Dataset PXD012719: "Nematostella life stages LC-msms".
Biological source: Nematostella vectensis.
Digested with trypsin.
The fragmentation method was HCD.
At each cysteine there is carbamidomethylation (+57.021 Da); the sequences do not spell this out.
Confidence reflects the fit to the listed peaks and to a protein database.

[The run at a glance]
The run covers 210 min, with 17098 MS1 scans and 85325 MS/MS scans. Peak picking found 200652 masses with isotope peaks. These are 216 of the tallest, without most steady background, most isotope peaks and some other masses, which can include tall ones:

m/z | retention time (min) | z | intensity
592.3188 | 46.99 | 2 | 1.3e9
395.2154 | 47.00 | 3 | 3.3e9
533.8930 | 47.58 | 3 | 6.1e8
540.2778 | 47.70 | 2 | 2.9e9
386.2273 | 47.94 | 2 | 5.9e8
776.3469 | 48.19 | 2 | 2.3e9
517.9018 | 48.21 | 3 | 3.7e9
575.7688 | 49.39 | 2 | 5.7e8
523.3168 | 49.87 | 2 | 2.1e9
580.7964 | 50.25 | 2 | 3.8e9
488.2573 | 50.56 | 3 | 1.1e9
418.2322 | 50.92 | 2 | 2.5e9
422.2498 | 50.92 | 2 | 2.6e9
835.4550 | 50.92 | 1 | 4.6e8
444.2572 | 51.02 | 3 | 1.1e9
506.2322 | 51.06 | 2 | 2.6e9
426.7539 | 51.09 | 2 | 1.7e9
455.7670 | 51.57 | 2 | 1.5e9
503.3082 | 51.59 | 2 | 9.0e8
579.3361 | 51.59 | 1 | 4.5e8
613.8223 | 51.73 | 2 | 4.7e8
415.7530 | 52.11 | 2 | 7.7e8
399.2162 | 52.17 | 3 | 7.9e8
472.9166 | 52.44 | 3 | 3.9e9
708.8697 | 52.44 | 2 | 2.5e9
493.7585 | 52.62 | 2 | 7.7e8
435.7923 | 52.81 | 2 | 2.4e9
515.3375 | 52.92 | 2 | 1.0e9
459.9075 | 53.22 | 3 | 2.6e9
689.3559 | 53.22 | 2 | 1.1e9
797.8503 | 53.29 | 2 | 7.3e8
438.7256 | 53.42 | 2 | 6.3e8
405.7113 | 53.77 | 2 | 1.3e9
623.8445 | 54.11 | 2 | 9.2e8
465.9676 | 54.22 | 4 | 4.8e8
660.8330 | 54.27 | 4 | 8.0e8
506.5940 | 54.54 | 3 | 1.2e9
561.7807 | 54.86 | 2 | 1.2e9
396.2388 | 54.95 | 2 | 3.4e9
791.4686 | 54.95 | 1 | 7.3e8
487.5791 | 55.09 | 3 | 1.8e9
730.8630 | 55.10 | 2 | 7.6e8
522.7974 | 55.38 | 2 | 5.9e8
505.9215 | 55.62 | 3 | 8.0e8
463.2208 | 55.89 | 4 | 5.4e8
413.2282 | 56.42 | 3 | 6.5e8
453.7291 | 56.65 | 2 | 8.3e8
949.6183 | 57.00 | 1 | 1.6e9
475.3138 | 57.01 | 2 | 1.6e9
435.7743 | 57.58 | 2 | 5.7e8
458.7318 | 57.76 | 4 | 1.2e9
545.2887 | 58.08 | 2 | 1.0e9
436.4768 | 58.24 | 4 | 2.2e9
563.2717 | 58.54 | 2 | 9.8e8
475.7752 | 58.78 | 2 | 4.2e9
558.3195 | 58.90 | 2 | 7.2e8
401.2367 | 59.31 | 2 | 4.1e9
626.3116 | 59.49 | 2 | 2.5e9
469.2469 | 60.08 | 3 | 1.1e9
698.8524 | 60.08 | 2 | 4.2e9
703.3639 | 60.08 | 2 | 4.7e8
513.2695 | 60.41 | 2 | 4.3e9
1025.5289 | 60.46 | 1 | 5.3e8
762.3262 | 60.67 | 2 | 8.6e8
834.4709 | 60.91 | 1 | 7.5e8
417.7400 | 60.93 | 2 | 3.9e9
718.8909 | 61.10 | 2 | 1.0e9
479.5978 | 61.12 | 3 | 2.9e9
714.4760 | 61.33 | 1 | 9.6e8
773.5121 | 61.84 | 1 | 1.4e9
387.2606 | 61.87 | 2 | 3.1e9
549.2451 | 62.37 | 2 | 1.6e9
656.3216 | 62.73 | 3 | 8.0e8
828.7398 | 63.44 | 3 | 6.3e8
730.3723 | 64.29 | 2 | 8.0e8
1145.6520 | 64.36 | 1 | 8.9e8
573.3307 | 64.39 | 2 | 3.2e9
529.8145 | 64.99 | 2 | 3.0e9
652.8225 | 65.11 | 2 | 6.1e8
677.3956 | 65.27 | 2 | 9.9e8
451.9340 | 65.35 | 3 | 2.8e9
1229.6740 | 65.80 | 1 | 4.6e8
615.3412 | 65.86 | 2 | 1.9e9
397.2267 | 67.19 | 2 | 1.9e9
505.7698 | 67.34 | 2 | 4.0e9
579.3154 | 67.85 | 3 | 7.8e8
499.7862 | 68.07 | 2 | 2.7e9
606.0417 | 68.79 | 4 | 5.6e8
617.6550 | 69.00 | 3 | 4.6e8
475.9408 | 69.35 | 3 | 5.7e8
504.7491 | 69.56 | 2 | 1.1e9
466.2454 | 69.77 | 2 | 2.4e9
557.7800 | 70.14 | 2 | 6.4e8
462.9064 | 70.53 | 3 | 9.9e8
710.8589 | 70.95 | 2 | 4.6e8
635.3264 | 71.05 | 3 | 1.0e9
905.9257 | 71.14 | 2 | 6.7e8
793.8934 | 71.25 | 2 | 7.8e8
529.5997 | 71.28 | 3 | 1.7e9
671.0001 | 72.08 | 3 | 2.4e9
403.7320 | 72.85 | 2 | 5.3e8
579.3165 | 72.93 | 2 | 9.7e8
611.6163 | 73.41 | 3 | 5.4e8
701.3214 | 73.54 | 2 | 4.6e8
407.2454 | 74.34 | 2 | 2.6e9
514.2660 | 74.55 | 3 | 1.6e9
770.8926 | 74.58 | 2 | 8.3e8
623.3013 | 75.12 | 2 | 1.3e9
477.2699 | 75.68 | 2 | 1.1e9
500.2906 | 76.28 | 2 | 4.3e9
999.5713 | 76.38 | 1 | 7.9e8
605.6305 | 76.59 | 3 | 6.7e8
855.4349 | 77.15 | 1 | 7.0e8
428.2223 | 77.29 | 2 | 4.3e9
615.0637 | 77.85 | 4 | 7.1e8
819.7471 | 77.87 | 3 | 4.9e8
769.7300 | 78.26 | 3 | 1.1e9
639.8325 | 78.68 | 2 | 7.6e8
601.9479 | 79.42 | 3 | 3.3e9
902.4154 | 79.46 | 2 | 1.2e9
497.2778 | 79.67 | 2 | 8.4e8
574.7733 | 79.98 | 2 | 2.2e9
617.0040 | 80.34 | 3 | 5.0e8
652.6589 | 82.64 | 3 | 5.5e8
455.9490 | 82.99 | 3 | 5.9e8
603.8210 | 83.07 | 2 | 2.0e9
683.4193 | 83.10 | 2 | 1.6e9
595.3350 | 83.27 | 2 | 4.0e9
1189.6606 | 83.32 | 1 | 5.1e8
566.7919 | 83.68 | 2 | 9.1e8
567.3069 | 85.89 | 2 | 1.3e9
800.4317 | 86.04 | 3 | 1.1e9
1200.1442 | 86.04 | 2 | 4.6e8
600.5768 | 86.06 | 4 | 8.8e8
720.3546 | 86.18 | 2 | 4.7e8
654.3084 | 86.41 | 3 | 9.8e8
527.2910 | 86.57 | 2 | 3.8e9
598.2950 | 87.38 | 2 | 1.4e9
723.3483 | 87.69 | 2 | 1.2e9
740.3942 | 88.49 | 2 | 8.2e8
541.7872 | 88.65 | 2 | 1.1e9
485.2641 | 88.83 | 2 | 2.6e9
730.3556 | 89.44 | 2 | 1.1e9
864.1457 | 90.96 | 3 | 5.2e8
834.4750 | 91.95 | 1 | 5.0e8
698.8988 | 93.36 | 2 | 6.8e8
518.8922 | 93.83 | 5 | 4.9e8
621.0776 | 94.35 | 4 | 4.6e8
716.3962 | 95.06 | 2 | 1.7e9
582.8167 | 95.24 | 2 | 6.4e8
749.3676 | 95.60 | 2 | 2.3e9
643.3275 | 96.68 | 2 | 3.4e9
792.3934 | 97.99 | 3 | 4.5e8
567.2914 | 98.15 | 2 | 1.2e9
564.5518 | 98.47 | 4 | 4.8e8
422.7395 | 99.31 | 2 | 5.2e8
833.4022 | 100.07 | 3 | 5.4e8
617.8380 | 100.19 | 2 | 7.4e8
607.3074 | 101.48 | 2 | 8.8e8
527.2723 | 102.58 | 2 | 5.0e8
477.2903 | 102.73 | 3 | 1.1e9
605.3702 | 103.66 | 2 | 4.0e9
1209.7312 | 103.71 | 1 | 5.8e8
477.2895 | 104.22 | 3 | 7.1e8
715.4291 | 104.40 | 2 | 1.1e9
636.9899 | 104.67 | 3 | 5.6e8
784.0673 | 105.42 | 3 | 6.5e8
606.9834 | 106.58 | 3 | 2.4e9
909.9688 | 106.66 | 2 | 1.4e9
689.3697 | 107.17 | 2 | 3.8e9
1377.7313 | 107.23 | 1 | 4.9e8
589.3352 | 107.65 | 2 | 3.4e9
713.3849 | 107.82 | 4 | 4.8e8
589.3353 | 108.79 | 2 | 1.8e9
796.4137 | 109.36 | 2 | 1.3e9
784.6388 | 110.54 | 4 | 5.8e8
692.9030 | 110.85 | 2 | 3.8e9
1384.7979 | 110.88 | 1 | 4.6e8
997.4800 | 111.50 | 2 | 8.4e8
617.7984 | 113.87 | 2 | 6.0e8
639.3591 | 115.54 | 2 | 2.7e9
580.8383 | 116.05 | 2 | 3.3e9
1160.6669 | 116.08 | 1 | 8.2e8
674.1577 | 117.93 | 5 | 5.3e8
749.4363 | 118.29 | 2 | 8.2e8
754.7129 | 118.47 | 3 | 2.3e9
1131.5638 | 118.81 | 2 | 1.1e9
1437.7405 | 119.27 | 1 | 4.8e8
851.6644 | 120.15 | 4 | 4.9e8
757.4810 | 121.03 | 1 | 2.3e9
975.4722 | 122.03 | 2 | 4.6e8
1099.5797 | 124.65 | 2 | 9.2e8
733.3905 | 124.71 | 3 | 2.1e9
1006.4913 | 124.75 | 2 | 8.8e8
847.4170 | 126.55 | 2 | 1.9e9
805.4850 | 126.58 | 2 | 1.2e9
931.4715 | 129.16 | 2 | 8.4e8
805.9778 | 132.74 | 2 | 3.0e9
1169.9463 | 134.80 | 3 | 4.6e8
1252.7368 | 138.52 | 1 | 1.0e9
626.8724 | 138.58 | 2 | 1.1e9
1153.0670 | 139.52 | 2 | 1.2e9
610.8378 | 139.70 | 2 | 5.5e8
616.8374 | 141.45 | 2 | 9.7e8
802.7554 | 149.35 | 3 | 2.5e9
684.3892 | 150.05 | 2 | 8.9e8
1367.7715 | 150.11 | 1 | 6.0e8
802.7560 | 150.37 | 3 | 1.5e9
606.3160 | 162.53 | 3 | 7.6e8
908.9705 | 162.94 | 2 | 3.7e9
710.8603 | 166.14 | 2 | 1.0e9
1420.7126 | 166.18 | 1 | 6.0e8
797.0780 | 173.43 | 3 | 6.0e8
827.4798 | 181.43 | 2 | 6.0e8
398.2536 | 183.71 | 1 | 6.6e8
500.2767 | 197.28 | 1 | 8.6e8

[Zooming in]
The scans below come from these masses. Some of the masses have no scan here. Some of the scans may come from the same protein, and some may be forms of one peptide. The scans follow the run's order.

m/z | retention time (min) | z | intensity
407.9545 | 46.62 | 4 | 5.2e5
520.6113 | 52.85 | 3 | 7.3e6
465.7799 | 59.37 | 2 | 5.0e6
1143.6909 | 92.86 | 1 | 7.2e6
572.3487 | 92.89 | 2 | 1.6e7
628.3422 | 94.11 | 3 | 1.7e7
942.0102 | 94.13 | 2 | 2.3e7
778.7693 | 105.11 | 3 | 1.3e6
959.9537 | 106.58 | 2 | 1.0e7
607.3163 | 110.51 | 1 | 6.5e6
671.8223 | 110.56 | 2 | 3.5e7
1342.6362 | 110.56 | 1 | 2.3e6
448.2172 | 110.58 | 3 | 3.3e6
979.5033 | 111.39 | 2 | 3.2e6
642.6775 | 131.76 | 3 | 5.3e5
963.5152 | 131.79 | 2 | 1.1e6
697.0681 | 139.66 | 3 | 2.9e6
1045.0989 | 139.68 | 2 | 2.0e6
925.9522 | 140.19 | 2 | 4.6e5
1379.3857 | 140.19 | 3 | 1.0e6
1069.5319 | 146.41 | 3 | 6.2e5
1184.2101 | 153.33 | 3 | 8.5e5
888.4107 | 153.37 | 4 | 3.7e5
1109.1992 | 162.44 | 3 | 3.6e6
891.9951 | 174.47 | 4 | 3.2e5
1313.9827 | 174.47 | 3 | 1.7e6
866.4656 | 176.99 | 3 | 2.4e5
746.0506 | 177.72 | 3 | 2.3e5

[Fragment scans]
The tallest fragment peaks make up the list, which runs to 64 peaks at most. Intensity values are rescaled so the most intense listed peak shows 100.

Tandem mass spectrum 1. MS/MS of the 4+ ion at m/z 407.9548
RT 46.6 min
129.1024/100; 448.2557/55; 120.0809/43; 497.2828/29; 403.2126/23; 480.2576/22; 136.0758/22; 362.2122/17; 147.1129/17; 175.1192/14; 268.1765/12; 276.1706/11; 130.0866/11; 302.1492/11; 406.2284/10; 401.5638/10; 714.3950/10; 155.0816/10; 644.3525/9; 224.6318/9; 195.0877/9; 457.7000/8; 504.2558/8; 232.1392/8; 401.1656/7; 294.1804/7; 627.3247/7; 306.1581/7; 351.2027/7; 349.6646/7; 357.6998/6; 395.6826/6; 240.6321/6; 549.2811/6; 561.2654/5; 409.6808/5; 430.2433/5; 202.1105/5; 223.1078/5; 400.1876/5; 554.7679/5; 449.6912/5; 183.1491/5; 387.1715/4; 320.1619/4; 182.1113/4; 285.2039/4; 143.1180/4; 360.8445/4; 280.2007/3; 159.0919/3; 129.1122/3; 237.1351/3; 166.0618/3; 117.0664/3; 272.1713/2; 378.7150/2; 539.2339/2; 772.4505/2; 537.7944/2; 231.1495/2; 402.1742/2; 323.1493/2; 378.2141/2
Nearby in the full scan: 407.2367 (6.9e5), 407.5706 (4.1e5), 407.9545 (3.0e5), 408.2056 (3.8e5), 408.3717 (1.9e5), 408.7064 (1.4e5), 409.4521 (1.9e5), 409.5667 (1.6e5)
Best match: KGHDAGDHPPITPMR - probable, 90%
Annotated peaks: 129.1122 [Imm-R], 175.1192 [y1], 202.1105 [y3(2+)], 306.1581 [y2], 357.6998 [y6(2+)], 401.1656 [b8-NH3(2+)], 403.2126 [y3], 406.2284 [y7(2+)], 409.6808 [b8(2+)], 449.6912 [b9-NH3(2+)], 504.2558 [y4], 554.7679 [b11-NH3(2+)], 714.3950 [y6]
Probably co-isolated: KRPDFKPGFK [z=3] - 147.1129 [y1], 285.2039 [b2], 294.1804 [y2], 351.2027 [y3], 448.2557 [y4], 497.2828 [b4], 644.3525 [b5], 772.4505 [b6]

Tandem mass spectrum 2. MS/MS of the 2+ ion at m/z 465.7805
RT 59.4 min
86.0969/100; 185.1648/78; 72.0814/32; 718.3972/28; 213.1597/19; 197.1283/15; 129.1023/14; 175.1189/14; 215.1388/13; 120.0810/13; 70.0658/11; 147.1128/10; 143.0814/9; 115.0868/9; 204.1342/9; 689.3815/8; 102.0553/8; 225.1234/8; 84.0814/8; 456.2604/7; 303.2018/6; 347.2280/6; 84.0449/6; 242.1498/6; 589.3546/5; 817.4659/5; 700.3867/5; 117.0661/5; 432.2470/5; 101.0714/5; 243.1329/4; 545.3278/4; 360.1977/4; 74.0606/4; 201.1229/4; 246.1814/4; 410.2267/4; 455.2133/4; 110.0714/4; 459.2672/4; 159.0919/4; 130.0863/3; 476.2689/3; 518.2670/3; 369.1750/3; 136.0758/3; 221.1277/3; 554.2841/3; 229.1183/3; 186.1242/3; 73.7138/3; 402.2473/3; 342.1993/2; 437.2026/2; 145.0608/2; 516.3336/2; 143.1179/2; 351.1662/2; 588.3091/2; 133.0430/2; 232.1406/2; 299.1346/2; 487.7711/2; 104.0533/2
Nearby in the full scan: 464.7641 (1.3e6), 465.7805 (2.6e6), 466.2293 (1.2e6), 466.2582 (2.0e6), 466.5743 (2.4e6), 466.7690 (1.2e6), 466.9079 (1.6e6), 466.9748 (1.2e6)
Best match: LVELETVK - secure, 99%
Annotated peaks: 72.0814 [Imm-V], 74.0606 [Imm-T], 84.0449 [Imm-E-H2O], 84.0814 [Imm-K-NH3], 86.0969 [Imm-L/I], 102.0553 [Imm-E], 129.1023 [y1-H2O], 130.0863 [y1-NH3], 147.1128 [y1], 185.1648 [a2], 201.1229 [int(TV)], 213.1597 [b2], 229.1183 [int(VE)], 246.1814 [y2], 342.1993 [b3], 347.2280 [y3], 476.2689 [y4], 589.3546 [y5], 700.3867 [y6-H2O], 718.3972 [y6], 817.4659 [y7]
Probably co-isolated: ELGSLEVGK [z=2] - 204.1342 [y2], 243.1329 [b2], 303.2018 [y3], 432.2470 [y4], 545.3278 [y5], 689.3815 [y7]

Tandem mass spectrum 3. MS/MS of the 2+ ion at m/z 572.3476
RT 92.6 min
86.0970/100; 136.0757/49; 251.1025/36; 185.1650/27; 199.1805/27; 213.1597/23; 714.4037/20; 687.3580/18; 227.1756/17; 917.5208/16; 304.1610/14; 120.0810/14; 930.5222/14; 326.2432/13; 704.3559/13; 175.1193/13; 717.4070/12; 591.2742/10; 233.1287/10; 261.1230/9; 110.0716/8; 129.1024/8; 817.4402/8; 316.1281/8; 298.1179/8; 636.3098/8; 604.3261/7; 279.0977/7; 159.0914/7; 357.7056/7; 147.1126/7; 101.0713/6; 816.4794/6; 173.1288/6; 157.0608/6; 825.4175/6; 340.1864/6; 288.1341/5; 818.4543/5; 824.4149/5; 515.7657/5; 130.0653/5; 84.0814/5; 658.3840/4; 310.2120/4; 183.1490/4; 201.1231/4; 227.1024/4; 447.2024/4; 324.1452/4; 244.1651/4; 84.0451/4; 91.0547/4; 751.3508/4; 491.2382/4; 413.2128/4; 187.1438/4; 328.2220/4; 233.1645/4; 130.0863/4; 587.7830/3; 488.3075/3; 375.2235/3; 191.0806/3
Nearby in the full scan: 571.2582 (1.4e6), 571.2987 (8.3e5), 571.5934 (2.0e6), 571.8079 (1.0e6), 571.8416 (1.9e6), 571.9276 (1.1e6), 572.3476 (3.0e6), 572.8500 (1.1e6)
Best match: ILTVIIQGMR - secure, 99%
Annotated peaks: 84.0451 [Imm-Q-NH3], 86.0970 [Imm-L/I], 101.0713 [Imm-Q], 175.1193 [y1], 199.1805 [a2], 227.1756 [b2], 310.2120 [b3-H2O], 326.2432 [int(VII)], 328.2220 [b3], 491.2382 [y4], 604.3261 [y5], 717.4070 [y6], 816.4794 [y7], 917.5208 [y8]

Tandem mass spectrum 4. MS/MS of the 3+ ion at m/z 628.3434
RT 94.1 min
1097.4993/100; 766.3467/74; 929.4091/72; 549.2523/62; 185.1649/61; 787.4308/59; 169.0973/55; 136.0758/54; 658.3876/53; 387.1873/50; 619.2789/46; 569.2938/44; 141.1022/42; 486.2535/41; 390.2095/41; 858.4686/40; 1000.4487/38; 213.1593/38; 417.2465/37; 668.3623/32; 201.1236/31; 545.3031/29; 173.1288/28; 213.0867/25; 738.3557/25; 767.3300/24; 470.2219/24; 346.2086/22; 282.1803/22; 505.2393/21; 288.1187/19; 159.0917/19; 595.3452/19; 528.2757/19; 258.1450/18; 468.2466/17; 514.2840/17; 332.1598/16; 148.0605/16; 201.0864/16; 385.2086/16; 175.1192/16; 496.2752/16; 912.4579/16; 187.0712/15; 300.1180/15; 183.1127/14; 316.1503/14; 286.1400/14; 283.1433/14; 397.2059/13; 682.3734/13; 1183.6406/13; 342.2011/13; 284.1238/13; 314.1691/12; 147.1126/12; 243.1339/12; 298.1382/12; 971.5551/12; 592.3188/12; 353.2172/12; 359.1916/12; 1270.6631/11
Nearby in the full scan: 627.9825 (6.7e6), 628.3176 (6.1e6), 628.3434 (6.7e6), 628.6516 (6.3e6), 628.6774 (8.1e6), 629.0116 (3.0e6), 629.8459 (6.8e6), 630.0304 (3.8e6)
Best match: VLEATVSPDLAELQAAQK - secure, 99%
Annotated peaks: 147.1126 [y1], 185.1649 [a2], 213.1593 [b2], 258.1450 [y2-NH3], 300.1180 [int(SPD)], 314.1691 [int(LEA)], 342.2011 [b3], 346.2086 [y3], 359.1916 [int(ATVS)], 385.2086 [int(TVSP)], 397.2059 [int(PDLA)], 417.2465 [y4], 496.2752 [b5-H2O], 514.2840 [b5], 528.2757 [y5-NH3], 545.3031 [y5], 592.3188 [y11(2+)], 595.3452 [b6-H2O], 658.3876 [y6], 682.3734 [b7-H2O], 787.4308 [y7], 858.4686 [y8], 912.4579 [b9], 971.5551 [y9], 1183.6406 [y11], 1270.6631 [y12]

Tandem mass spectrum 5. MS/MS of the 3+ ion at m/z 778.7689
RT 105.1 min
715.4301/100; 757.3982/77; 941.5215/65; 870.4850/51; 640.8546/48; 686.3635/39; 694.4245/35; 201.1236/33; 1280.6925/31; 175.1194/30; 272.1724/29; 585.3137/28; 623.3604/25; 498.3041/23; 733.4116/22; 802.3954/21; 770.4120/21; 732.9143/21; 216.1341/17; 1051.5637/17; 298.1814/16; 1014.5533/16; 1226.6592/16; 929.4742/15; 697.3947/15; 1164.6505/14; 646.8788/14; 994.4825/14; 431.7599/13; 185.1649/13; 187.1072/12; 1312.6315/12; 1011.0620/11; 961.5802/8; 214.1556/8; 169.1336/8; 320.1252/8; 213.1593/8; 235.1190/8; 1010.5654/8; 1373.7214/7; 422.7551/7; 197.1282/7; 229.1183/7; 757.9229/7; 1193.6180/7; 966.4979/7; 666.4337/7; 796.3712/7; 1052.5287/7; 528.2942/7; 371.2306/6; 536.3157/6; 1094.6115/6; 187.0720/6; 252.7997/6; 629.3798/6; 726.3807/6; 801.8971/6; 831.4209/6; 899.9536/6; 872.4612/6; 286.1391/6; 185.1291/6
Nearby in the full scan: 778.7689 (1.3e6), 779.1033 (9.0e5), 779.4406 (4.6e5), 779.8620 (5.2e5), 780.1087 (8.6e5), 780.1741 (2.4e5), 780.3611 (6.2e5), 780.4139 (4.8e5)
Best match: SVKPHILSVFGDIALATGPHFK - secure, 99%
Annotated peaks: 185.1291 [int(IA)], 187.1072 [b2], 201.1236 [int(LS)], 229.1183 [int(DI)], 235.1190 [int(PH)], 286.1391 [int(GDI)], 320.1252 [int(FGD)], 422.7551 [b8-H2O(2+)], 431.7599 [b8(2+)], 528.2942 [y4], 585.3137 [y5], 640.8546 [b12(2+)], 686.3635 [y6], 697.3947 [b13(2+)], 732.9143 [b14(2+)], 733.4116 [b14(2+) M+1], 757.3982 [y7], 870.4850 [y8], 941.5215 [y9], 961.5802 [b9], 1010.5654 [y19(2+)], 1011.0620 [y19(2+) M+1], 1094.6115 [b21(2+)], 1226.6592 [y12], 1280.6925 [b12], 1373.7214 [y13]

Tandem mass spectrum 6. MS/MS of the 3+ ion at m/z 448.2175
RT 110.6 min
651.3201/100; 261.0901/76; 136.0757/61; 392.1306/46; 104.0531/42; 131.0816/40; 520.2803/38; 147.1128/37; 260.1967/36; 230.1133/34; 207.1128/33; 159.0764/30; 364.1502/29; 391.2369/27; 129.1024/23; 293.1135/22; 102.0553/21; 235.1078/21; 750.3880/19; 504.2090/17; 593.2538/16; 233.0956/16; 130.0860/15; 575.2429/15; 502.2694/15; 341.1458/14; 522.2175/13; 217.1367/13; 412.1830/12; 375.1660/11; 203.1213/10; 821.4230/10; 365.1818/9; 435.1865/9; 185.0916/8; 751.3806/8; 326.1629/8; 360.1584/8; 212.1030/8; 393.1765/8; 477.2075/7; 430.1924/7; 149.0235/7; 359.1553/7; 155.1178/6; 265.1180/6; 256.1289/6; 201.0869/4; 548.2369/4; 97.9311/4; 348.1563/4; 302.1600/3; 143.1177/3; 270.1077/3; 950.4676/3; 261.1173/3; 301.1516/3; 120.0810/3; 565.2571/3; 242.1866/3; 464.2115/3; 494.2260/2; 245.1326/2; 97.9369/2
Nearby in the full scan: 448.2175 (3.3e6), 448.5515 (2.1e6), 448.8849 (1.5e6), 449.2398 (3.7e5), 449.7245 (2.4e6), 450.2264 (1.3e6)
Best match: SAAYEAVMEMIK - secure, 99%
Annotated peaks: 102.0553 [Imm-E], 104.0531 [Imm-M], 129.1024 [y1-H2O], 130.0860 [y1-NH3], 131.0816 [a2], 136.0757 [Imm-Y], 147.1128 [y1], 159.0764 [b2], 201.0869 [int(EA)], 207.1128 [int(AY-CO)], 212.1030 [b3-H2O], 217.1367 [int(MI-CO)], 230.1133 [b3], 233.0956 [int(ME-CO)], 235.1078 [int(AY)], 242.1866 [y2-H2O], 245.1326 [int(MI)], 260.1967 [y2], 261.0901 [int(ME)], 265.1180 [int(YE-CO)], 293.1135 [int(YE)], 326.1629 [y5(2+)], 360.1584 [int(VME)], 364.1502 [int(AYE)], 365.1818 [a4], 375.1660 [b4-H2O], 391.2369 [y3], 392.1306 [int(MEM)], 393.1765 [b4], 435.1865 [int(AAYE)], 494.2260 [a5], 502.2694 [y4-H2O], 504.2090 [b5-H2O], 520.2803 [y4], 522.2175 [b5], 565.2571 [a6], 575.2429 [b6-H2O], 593.2538 [b6], 651.3201 [y5], 750.3880 [y6], 821.4230 [y7], 950.4676 [y8]

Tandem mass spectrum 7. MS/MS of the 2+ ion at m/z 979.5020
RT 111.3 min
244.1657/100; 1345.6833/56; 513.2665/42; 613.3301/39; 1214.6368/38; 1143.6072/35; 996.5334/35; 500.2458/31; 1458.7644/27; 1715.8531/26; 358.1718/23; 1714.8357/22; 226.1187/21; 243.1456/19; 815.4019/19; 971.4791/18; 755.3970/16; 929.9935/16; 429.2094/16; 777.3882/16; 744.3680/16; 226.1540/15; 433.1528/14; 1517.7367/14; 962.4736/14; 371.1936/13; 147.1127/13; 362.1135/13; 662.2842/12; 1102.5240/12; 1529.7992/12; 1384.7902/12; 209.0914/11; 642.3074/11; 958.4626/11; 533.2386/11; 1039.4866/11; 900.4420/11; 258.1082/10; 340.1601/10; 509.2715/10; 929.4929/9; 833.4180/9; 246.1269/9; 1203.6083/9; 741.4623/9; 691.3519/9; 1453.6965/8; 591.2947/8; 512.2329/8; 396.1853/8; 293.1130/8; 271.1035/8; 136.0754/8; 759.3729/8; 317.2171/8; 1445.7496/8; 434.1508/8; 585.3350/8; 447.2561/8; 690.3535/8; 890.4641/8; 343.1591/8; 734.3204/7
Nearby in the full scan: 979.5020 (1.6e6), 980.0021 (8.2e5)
Best match: NKDAAIMAFGAILEGPDPK - secure, 99%
Annotated peaks: 147.1127 [y1], 226.1187 [b2-NH3], 226.1540 [y2-H2O], 243.1456 [b2], 244.1657 [y2], 258.1082 [int(DAA)], 340.1601 [b3-H2O], 358.1718 [b3], 371.1936 [int(DAAI)], 429.2094 [b4], 500.2458 [b5], 513.2665 [y5], 585.3350 [a6], 613.3301 [b6], 642.3074 [y6], 744.3680 [b7], 755.3970 [y7], 815.4019 [b8], 962.4736 [b9], 996.5334 [y10], 1143.6072 [y11], 1203.6083 [b12], 1214.6368 [y12], 1345.6833 [y13], 1445.7496 [b14], 1458.7644 [y14], 1529.7992 [y15], 1714.8357 [b17], 1715.8531 [y17]

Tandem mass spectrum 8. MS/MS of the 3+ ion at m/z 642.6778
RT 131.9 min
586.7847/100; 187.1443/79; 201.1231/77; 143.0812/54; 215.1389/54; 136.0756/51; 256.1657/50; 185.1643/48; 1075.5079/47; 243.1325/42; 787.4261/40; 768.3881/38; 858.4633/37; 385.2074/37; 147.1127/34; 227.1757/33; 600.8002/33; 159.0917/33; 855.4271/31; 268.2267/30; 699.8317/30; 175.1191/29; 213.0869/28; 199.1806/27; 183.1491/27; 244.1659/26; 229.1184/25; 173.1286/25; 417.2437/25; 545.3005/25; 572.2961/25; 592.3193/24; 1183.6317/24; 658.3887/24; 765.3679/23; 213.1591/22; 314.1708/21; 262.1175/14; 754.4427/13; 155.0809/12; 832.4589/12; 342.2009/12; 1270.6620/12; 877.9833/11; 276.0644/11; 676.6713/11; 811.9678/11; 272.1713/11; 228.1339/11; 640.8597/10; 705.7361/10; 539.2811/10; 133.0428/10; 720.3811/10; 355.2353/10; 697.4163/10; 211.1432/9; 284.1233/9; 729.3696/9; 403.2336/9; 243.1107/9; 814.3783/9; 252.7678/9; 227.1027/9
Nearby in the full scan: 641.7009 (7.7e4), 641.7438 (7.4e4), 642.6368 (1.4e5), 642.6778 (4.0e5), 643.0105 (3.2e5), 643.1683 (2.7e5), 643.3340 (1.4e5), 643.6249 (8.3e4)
Relative to scan 4, the neutral mass is about 43.00 Da heavier. Recurring here: scan 4's y4, y5, y6, y7, y8, y11, y11(2+) and y12. Shifted by that mass: that scan's b2 to 256.1657, b3 to 385.2074.
Best match: [+43.0058]-VLEATVSPDLAELQAAQK - probable, 85%; another sequence or form - outside chance, 15%
Annotated peaks: 143.0812 [b1], 147.1127 [y1], 256.1657 [b2], 314.1708 [int(LEA)], 385.2074 [b3], 417.2437 [y4], 539.2811 [b5-H2O], 545.3005 [y5], 592.3193 [y11(2+)], 658.3887 [y6], 787.4261 [y7], 858.4633 [y8], 1183.6317 [y11], 1270.6620 [y12]

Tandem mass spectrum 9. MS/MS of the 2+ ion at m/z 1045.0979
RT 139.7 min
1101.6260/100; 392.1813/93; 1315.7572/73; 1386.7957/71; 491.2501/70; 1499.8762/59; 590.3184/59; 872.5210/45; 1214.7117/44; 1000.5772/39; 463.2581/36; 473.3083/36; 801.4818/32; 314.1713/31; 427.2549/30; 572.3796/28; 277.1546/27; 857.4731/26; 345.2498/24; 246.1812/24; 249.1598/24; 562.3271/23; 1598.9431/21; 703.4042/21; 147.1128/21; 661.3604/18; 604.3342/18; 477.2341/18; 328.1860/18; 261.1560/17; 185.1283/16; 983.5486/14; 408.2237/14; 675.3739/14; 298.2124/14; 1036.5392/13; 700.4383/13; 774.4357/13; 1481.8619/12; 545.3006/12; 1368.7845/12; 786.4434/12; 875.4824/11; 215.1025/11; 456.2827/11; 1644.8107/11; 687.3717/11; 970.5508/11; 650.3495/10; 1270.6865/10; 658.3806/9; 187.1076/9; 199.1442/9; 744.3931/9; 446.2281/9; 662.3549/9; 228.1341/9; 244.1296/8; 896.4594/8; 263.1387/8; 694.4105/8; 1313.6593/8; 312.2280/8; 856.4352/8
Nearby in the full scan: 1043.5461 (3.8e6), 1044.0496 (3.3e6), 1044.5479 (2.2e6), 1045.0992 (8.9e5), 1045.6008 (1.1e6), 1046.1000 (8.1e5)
Best match: YLDVVIATLTQATQVQVVK - secure, 99%
Annotated peaks: 147.1128 [y1], 185.1283 [int(IA)], 187.1076 [int(DV-CO)], 199.1442 [int(VV)], 215.1025 [int(DV)], 228.1341 [int(QV)], 246.1812 [y2], 249.1598 [a2], 277.1546 [b2], 312.2280 [int(VVI)], 314.1713 [int(DVV)], 328.1860 [int(LDV)], 345.2498 [y3], 392.1813 [b3], 427.2549 [int(LDVV)], 456.2827 [y4-NH3], 463.2581 [a4], 473.3083 [y4], 491.2501 [b4], 562.3271 [a5], 572.3796 [y5], 590.3184 [b5], 658.3806 [y12(2+)], 700.4383 [y6], 703.4042 [b6], 774.4357 [b7], 801.4818 [y7], 857.4731 [b8-H2O], 872.5210 [y8], 875.4824 [b8], 983.5486 [y9-NH3], 1000.5772 [y9], 1101.6260 [y10], 1214.7117 [y11], 1315.7572 [y12], 1368.7845 [y13-H2O], 1386.7957 [y13], 1481.8619 [y14-H2O], 1499.8762 [y14], 1598.9431 [y15]

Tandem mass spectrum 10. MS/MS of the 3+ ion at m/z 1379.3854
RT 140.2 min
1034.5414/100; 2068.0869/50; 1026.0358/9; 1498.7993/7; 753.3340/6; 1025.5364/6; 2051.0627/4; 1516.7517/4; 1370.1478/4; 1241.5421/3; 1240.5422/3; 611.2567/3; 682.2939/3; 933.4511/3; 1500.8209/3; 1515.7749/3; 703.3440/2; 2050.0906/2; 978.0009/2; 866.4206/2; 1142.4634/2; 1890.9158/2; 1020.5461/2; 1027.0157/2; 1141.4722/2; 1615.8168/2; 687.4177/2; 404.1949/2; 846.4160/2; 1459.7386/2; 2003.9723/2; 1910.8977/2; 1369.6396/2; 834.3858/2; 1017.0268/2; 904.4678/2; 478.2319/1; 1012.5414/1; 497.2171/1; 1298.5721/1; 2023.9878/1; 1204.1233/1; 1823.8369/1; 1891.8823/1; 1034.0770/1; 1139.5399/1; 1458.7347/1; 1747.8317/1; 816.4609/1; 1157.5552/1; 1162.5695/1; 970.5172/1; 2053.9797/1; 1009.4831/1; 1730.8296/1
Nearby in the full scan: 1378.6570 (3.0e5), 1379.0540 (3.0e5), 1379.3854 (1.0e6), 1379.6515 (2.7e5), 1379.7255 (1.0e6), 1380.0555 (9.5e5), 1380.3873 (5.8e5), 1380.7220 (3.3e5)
Best match: unidentified

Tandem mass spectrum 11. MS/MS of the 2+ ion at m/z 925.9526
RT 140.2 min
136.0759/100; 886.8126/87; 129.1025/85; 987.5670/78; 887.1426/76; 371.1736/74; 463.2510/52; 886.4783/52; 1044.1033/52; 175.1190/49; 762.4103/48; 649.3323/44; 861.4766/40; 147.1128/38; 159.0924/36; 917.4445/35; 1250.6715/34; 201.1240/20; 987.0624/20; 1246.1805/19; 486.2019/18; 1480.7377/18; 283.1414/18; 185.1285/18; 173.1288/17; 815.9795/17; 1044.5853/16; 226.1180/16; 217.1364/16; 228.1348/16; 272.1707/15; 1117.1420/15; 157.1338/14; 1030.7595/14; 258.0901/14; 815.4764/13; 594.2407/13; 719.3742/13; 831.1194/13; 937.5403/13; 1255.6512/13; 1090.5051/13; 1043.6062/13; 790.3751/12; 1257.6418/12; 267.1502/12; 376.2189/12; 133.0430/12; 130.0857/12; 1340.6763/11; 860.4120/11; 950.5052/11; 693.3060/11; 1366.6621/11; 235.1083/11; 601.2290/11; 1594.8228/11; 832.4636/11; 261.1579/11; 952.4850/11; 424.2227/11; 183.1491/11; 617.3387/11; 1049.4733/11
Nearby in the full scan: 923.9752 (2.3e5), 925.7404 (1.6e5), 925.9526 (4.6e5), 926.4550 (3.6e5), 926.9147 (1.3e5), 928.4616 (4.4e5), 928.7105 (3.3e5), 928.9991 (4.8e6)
Best match: CPLDDFELVLWSTGAK - secure, 99%
Annotated peaks: 129.1025 [y1-H2O], 130.0857 [y1-NH3], 133.0430 [a1], 147.1128 [y1], 159.0924 [Imm-W], 201.1240 [y2-NH3], 258.0901 [b2], 371.1736 [b3], 376.2189 [y4], 463.2510 [y5], 486.2019 [b4], 601.2290 [b5], 649.3323 [y6], 762.4103 [y7], 861.4766 [y8], 917.4445 [precursor-NH3(2+)], 1250.6715 [y11], 1480.7377 [y13]

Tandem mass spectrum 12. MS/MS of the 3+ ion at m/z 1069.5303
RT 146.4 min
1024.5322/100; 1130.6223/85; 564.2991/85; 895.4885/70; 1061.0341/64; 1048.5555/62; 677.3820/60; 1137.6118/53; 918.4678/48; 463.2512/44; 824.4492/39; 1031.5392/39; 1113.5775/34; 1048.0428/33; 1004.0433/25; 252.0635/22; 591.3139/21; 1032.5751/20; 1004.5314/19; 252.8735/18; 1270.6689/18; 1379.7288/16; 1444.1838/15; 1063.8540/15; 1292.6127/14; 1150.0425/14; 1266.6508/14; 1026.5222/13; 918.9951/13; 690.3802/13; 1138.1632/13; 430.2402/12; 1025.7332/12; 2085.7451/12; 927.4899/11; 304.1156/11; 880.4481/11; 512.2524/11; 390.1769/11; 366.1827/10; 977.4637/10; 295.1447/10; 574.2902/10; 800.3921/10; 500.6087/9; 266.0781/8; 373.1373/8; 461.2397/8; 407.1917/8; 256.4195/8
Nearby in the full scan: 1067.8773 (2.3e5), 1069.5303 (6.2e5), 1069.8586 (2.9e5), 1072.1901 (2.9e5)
Best match: KYDALVNNIVSTDMDFNQLEAFLTSQTK isolated at M+1 - secure, 98%
Annotated peaks: 304.1156 [int(STD)], 390.1769 [int(FNQ)], 407.1917 [b3], 461.2397 [int(LEAF)], 463.2512 [y4], 564.2991 [y5], 574.2902 [b5-NH3], 591.3139 [b5], 677.3820 [y6], 690.3802 [b6], 824.4492 [y7], 895.4885 [y8], 918.4678 [b8], 1024.5322 [y9], 1130.6223 [b10], 1137.6118 [y10], 1379.7288 [y12]

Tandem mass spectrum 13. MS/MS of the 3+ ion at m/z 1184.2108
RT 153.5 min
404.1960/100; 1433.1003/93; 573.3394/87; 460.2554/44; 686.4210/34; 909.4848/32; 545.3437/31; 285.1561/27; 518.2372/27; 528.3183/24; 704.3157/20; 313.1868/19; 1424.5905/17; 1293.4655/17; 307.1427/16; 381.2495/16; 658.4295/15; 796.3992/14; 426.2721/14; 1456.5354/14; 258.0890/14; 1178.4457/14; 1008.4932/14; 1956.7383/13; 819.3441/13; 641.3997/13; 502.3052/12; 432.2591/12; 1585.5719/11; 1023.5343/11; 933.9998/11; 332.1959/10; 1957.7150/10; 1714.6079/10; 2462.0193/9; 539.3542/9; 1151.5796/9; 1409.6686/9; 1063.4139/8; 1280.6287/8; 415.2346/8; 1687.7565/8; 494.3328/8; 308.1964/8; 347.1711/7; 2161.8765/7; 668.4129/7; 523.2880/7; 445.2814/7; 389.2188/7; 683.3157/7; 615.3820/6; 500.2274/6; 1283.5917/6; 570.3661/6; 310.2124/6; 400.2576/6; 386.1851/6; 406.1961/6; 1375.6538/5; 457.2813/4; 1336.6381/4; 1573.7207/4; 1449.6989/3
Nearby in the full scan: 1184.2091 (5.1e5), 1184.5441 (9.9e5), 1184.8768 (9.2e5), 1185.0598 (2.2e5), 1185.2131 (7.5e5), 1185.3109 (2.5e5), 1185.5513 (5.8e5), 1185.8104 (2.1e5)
Best match: GALAFLIPPITNCLINQEEYDDEDDWNPCK - secure, 99%
Annotated peaks: 258.0890 [int(PC)], 307.1427 [y2], 308.1964 [int(IPP)], 313.1868 [b4], 332.1959 [int(LAF)], 386.1851 [y3-H2O], 404.1960 [y3], 432.2591 [a5], 445.2814 [int(LAFL)], 460.2554 [b5], 500.2274 [y4-H2O], 518.2372 [y4], 523.2880 [int(PPITN)], 545.3437 [a6], 573.3394 [b6], 658.4295 [a7], 668.4129 [b7-H2O], 683.3157 [int(PPITNC)], 686.4210 [b7], 704.3157 [y5], 819.3441 [y6], 1063.4139 [y8], 1178.4457 [y9], 1293.4655 [y10], 1424.5905 [y23-NH3(2+)], 1433.1003 [y23(2+)], 1456.5354 [y11], 1585.5719 [y12], 1714.6079 [y13]

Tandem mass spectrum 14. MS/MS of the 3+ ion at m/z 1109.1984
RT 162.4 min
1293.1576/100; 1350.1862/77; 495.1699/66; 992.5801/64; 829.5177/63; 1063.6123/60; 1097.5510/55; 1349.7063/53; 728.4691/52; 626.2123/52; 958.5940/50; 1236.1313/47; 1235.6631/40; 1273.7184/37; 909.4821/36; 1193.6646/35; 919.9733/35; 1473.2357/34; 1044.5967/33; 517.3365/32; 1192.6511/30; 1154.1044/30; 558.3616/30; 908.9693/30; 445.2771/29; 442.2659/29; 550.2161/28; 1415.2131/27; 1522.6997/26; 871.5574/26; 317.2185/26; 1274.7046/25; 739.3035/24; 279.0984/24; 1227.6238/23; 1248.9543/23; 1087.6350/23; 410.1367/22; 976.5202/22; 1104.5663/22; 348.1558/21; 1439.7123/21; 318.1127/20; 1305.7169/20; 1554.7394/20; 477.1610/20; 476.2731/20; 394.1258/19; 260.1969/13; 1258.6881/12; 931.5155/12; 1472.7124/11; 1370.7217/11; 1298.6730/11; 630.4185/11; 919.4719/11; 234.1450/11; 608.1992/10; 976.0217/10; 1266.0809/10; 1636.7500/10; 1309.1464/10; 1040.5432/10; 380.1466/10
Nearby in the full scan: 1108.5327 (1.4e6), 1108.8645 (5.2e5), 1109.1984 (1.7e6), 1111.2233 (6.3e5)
Best match: TDYDMIDYLNELRESCLEAYTGIIQGLK isolated at M+2 - secure, 99%
Annotated peaks: 260.1969 [y2], 279.0984 [int(DY)], 317.2185 [y3], 380.1466 [b3], 394.1258 [int(DYD)], 410.1367 [int(YDM)], 445.2771 [y4], 477.1610 [b4-H2O], 495.1699 [b4], 558.3616 [y5], 608.1992 [b5-H2O], 626.2123 [b5], 728.4691 [y7], 739.3035 [b6], 829.5177 [y8], 919.4719 [y16(2+)], 919.9733 [y16(2+) M+1], 976.0217 [y17(2+)], 976.5202 [y17(2+) M+1], 992.5801 [y9], 1040.5432 [y18(2+)], 1063.6123 [y10], 1097.5510 [y19(2+)], 1154.1044 [y20(2+)], 1192.6511 [y11], 1193.6646 [y11 M+1], 1293.1576 [y22(2+)], 1349.7063 [y23(2+)], 1415.2131 [y24(2+)], 1472.7124 [y25(2+)]

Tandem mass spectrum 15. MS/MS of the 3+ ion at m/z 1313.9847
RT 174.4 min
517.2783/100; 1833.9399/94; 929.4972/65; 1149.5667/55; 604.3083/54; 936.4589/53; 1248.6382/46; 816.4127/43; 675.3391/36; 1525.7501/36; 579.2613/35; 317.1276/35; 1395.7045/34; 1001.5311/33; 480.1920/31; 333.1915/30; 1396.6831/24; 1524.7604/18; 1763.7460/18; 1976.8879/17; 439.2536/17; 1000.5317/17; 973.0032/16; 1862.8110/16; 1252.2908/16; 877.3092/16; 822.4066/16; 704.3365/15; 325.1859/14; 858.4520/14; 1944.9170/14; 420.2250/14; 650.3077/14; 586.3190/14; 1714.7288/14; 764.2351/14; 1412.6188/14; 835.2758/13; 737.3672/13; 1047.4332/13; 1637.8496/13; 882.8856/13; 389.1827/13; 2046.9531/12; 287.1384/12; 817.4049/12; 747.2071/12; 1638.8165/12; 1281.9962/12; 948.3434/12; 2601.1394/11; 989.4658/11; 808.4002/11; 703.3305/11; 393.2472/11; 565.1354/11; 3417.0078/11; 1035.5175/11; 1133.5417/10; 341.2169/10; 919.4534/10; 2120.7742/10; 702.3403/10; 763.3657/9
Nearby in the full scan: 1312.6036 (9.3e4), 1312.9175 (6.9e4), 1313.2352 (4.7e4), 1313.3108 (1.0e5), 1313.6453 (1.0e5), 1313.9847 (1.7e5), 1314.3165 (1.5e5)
Best match: AAGVCLMLLAQCCEDAIVQPVLEFVNVNFASPSWK isolated at M+3 - probable, 95%
Annotated peaks: 317.1276 [int(GVC)], 325.1859 [int(VQP)], 333.1915 [y2], 341.2169 [int(IVQ)], 420.2250 [y3], 439.2536 [int(PVLE)], 517.2783 [y4], 565.1354 [int(CCED)], 586.3190 [int(PVLEF)], 604.3083 [y5], 675.3391 [y6], 703.3305 [b7], 704.3365 [b7 M+1], 816.4127 [b8], 822.4066 [y7], 929.4972 [b9], 936.4589 [y8], 973.0032 [y17-NH3(2+)], 1000.5317 [b10], 1001.5311 [b10 M+1], 1035.5175 [y9], 1149.5667 [y10], 1248.6382 [y11], 1395.7045 [y12], 1524.7604 [y13], 1637.8496 [y14], 1763.7460 [b16], 1833.9399 [y16]

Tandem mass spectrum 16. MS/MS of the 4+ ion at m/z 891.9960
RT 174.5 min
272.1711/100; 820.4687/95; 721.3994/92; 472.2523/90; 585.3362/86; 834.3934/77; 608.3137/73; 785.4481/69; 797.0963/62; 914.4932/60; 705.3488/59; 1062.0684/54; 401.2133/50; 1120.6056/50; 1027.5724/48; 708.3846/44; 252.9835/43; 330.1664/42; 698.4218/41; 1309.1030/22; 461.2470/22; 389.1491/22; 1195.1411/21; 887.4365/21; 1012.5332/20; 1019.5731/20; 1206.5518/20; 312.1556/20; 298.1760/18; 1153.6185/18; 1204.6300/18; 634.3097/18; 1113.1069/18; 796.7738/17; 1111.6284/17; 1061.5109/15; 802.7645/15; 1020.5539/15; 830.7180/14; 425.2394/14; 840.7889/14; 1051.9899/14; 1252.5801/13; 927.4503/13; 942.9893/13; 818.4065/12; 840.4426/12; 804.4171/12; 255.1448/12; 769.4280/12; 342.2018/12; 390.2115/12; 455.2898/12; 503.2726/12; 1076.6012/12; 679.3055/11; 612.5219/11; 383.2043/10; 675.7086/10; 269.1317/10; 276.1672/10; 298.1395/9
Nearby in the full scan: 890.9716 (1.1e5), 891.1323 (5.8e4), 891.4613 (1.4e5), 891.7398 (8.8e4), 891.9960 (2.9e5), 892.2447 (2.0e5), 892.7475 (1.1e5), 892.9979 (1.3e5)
Best match: VCEIMPHIAINEKYLVLVVTTLLESLIAEPR isolated at M+1 - probable, 90%
Annotated peaks: 255.1448 [y2-NH3], 272.1711 [y2], 298.1395 [int(AEP)], 312.1556 [int(LES-H2O)], 330.1664 [int(LES)], 383.2043 [y3-H2O], 389.1491 [b3], 401.2133 [y3], 472.2523 [y4], 585.3362 [y5], 698.4218 [y6], 708.3846 [b18(3+)], 785.4481 [y7], 914.4932 [y8], 1012.5332 [b17(2+)], 1027.5724 [y9], 1062.0684 [b18(2+)], 1153.6185 [b20-NH3(2+)]

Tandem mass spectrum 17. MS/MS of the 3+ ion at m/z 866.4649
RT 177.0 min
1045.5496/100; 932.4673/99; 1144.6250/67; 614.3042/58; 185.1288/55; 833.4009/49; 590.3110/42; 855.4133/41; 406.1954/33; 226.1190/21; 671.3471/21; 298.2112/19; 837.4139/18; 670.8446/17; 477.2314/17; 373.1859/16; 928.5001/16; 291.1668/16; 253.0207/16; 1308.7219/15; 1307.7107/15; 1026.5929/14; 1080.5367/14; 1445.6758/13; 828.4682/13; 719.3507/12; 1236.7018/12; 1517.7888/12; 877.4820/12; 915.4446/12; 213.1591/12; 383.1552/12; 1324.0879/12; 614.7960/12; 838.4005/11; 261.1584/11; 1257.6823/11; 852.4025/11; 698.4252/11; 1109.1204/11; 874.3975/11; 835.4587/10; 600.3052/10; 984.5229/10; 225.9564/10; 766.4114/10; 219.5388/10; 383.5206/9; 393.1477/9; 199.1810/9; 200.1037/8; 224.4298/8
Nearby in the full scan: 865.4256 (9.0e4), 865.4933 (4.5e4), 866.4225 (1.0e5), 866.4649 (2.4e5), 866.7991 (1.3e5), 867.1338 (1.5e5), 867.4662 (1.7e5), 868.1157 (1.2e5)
Best match: EEAAQVNLPQFLLVLVNELADGSK - secure, 99%
Annotated peaks: 185.1288 [int(LA)], 200.1037 [int(AQ)], 213.1591 [int(LV)], 226.1190 [int(PQ)], 261.1584 [int(FL)], 291.1668 [y3], 373.1859 [int(PQF)], 383.1552 [b4-H2O], 406.1954 [y4], 477.2314 [y5], 590.3110 [y6], 698.4252 [int(PQFLLV)], 719.3507 [y7], 833.4009 [y8], 837.4139 [b8-H2O], 838.4005 [b8-NH3], 855.4133 [b8], 915.4446 [y9-NH3], 932.4673 [y9], 1026.5929 [y19-NH3(2+)], 1045.5496 [y10], 1080.5367 [b10], 1144.6250 [y11], 1257.6823 [y12]

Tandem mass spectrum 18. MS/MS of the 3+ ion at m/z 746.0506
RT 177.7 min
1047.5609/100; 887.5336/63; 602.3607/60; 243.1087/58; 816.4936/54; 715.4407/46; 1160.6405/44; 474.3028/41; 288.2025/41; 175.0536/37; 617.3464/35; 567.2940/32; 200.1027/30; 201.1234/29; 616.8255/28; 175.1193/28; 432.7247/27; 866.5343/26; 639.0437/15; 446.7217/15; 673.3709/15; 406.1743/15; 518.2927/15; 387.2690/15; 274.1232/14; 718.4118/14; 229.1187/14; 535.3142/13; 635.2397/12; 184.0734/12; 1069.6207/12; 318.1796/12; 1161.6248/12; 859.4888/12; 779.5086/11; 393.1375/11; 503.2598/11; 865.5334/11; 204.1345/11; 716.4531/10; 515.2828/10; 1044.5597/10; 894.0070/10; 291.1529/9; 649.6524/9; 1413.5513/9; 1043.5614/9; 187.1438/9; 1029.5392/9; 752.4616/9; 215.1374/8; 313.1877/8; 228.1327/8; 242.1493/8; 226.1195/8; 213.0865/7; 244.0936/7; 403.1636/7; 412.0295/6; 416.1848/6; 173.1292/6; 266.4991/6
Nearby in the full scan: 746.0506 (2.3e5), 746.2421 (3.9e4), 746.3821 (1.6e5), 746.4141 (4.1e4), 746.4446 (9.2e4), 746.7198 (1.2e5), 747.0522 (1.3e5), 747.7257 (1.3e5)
Best match: [+43.0058]-AQYNDLQSLLCATLQSVLR - probable, 85%; another sequence or form - outside chance, 15%
Annotated peaks: 173.1292 [int(SL-CO)], 175.1193 [y1], 187.1438 [int(TL-CO)], 201.1234 [int(SL)], 215.1374 [int(TL)], 229.1187 [int(DL)], 242.1493 [int(LQ)], 243.1087 [b2], 274.1232 [int(LC)], 288.2025 [y2], 387.2690 [y3], 393.1375 [int(YND)], 406.1743 [b3], 474.3028 [y4], 515.2828 [y9-H2O(2+)], 602.3607 [y5], 635.2397 [b5], 715.4407 [y6], 816.4936 [y7], 887.5336 [y8], 1029.5392 [y9-H2O], 1047.5609 [y9], 1160.6405 [y10]

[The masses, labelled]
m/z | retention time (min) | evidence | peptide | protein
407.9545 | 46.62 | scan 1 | KGHDAGDHPPITPMR | DNA topoisomerase (A7RW77)
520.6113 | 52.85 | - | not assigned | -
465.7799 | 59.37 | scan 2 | LVELETVK | NADH dehydrogenase [ubiquinone] 1 beta subcomplex subunit 10 (A7SCQ9)
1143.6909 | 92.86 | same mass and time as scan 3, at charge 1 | ILTVIIQGMR | Importin N-terminal domain-containing protein (A7RWP4)
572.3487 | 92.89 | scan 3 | ILTVIIQGMR | Importin N-terminal domain-containing protein (A7RWP4)
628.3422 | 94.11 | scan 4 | VLEATVSPDLAELQAAQK | Importin N-terminal domain-containing protein (A7RWP4)
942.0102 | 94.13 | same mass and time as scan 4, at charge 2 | VLEATVSPDLAELQAAQK | Importin N-terminal domain-containing protein (A7RWP4)
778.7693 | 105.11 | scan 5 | SVKPHILSVFGDIALATGPHFK | Importin N-terminal domain-containing protein (A7RWP4)
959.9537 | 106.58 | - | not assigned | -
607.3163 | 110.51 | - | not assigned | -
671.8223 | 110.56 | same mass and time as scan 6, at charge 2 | SAAYEAVMEMIK | Importin N-terminal domain-containing protein (A7RWP4)
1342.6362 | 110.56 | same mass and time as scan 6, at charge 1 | SAAYEAVMEMIK | Importin N-terminal domain-containing protein (A7RWP4)
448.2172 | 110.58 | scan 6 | SAAYEAVMEMIK | Importin N-terminal domain-containing protein (A7RWP4)
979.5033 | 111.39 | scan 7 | NKDAAIMAFGAILEGPDPK | Importin N-terminal domain-containing protein (A7RWP4)
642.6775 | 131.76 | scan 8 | [+43.0058]-VLEATVSPDLAELQAAQK | Importin N-terminal domain-containing protein (A7RWP4)
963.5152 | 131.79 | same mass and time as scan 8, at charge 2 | [+43.0058]-VLEATVSPDLAELQAAQK | Importin N-terminal domain-containing protein (A7RWP4)
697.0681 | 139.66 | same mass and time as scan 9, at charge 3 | YLDVVIATLTQATQVQVVK | Importin N-terminal domain-containing protein (A7RWP4)
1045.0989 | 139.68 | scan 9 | YLDVVIATLTQATQVQVVK | Importin N-terminal domain-containing protein (A7RWP4)
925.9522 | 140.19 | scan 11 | CPLDDFELVLWSTGAK | DNA topoisomerase (A7RW77)
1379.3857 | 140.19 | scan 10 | not assigned | -
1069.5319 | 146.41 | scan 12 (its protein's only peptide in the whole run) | KYDALVNNIVSTDMDFNQLEAFLTSQTK isolated at M+1 | COMM domain-containing protein 1 (A7T4R6) (rests on one peptide)
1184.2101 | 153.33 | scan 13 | GALAFLIPPITNCLINQEEYDDEDDWNPCK | Importin N-terminal domain-containing protein (A7RWP4)
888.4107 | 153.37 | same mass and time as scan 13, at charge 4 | GALAFLIPPITNCLINQEEYDDEDDWNPCK | Importin N-terminal domain-containing protein (A7RWP4)
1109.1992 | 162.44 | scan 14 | TDYDMIDYLNELRESCLEAYTGIIQGLK isolated at M+2 | Importin N-terminal domain-containing protein (A7RWP4)
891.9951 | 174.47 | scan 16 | VCEIMPHIAINEKYLVLVVTTLLESLIAEPR isolated at M+1 | Importin N-terminal domain-containing protein (A7RWP4)
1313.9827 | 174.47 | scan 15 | AAGVCLMLLAQCCEDAIVQPVLEFVNVNFASPSWK isolated at M+3 | Importin N-terminal domain-containing protein (A7RWP4)
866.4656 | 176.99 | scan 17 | EEAAQVNLPQFLLVLVNELADGSK | Importin N-terminal domain-containing protein (A7RWP4)
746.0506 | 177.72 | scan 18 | [+43.0058]-AQYNDLQSLLCATLQSVLR | Importin N-terminal domain-containing protein (A7RWP4)

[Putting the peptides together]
- Scans 1 and 11: 2 peptides of DNA topoisomerase (NEMVEDRAFT_v1g182679, A7RW77). These scans cover residues 378-392 and 664-679 of its 856 residues.
- Scans 3, 4, 5, 6, 7, 8, 9, 13, 14, 15, 16, 17 and 18: 12 peptides of Importin N-terminal domain-containing protein (NEMVEDRAFT_v1g182805, A7RWP4). These scans cover residues 6-23, 26-49, 172-181, 316-399, 434-464, 525-536, 573-591, 708-729 and 731-777 of its 875 residues.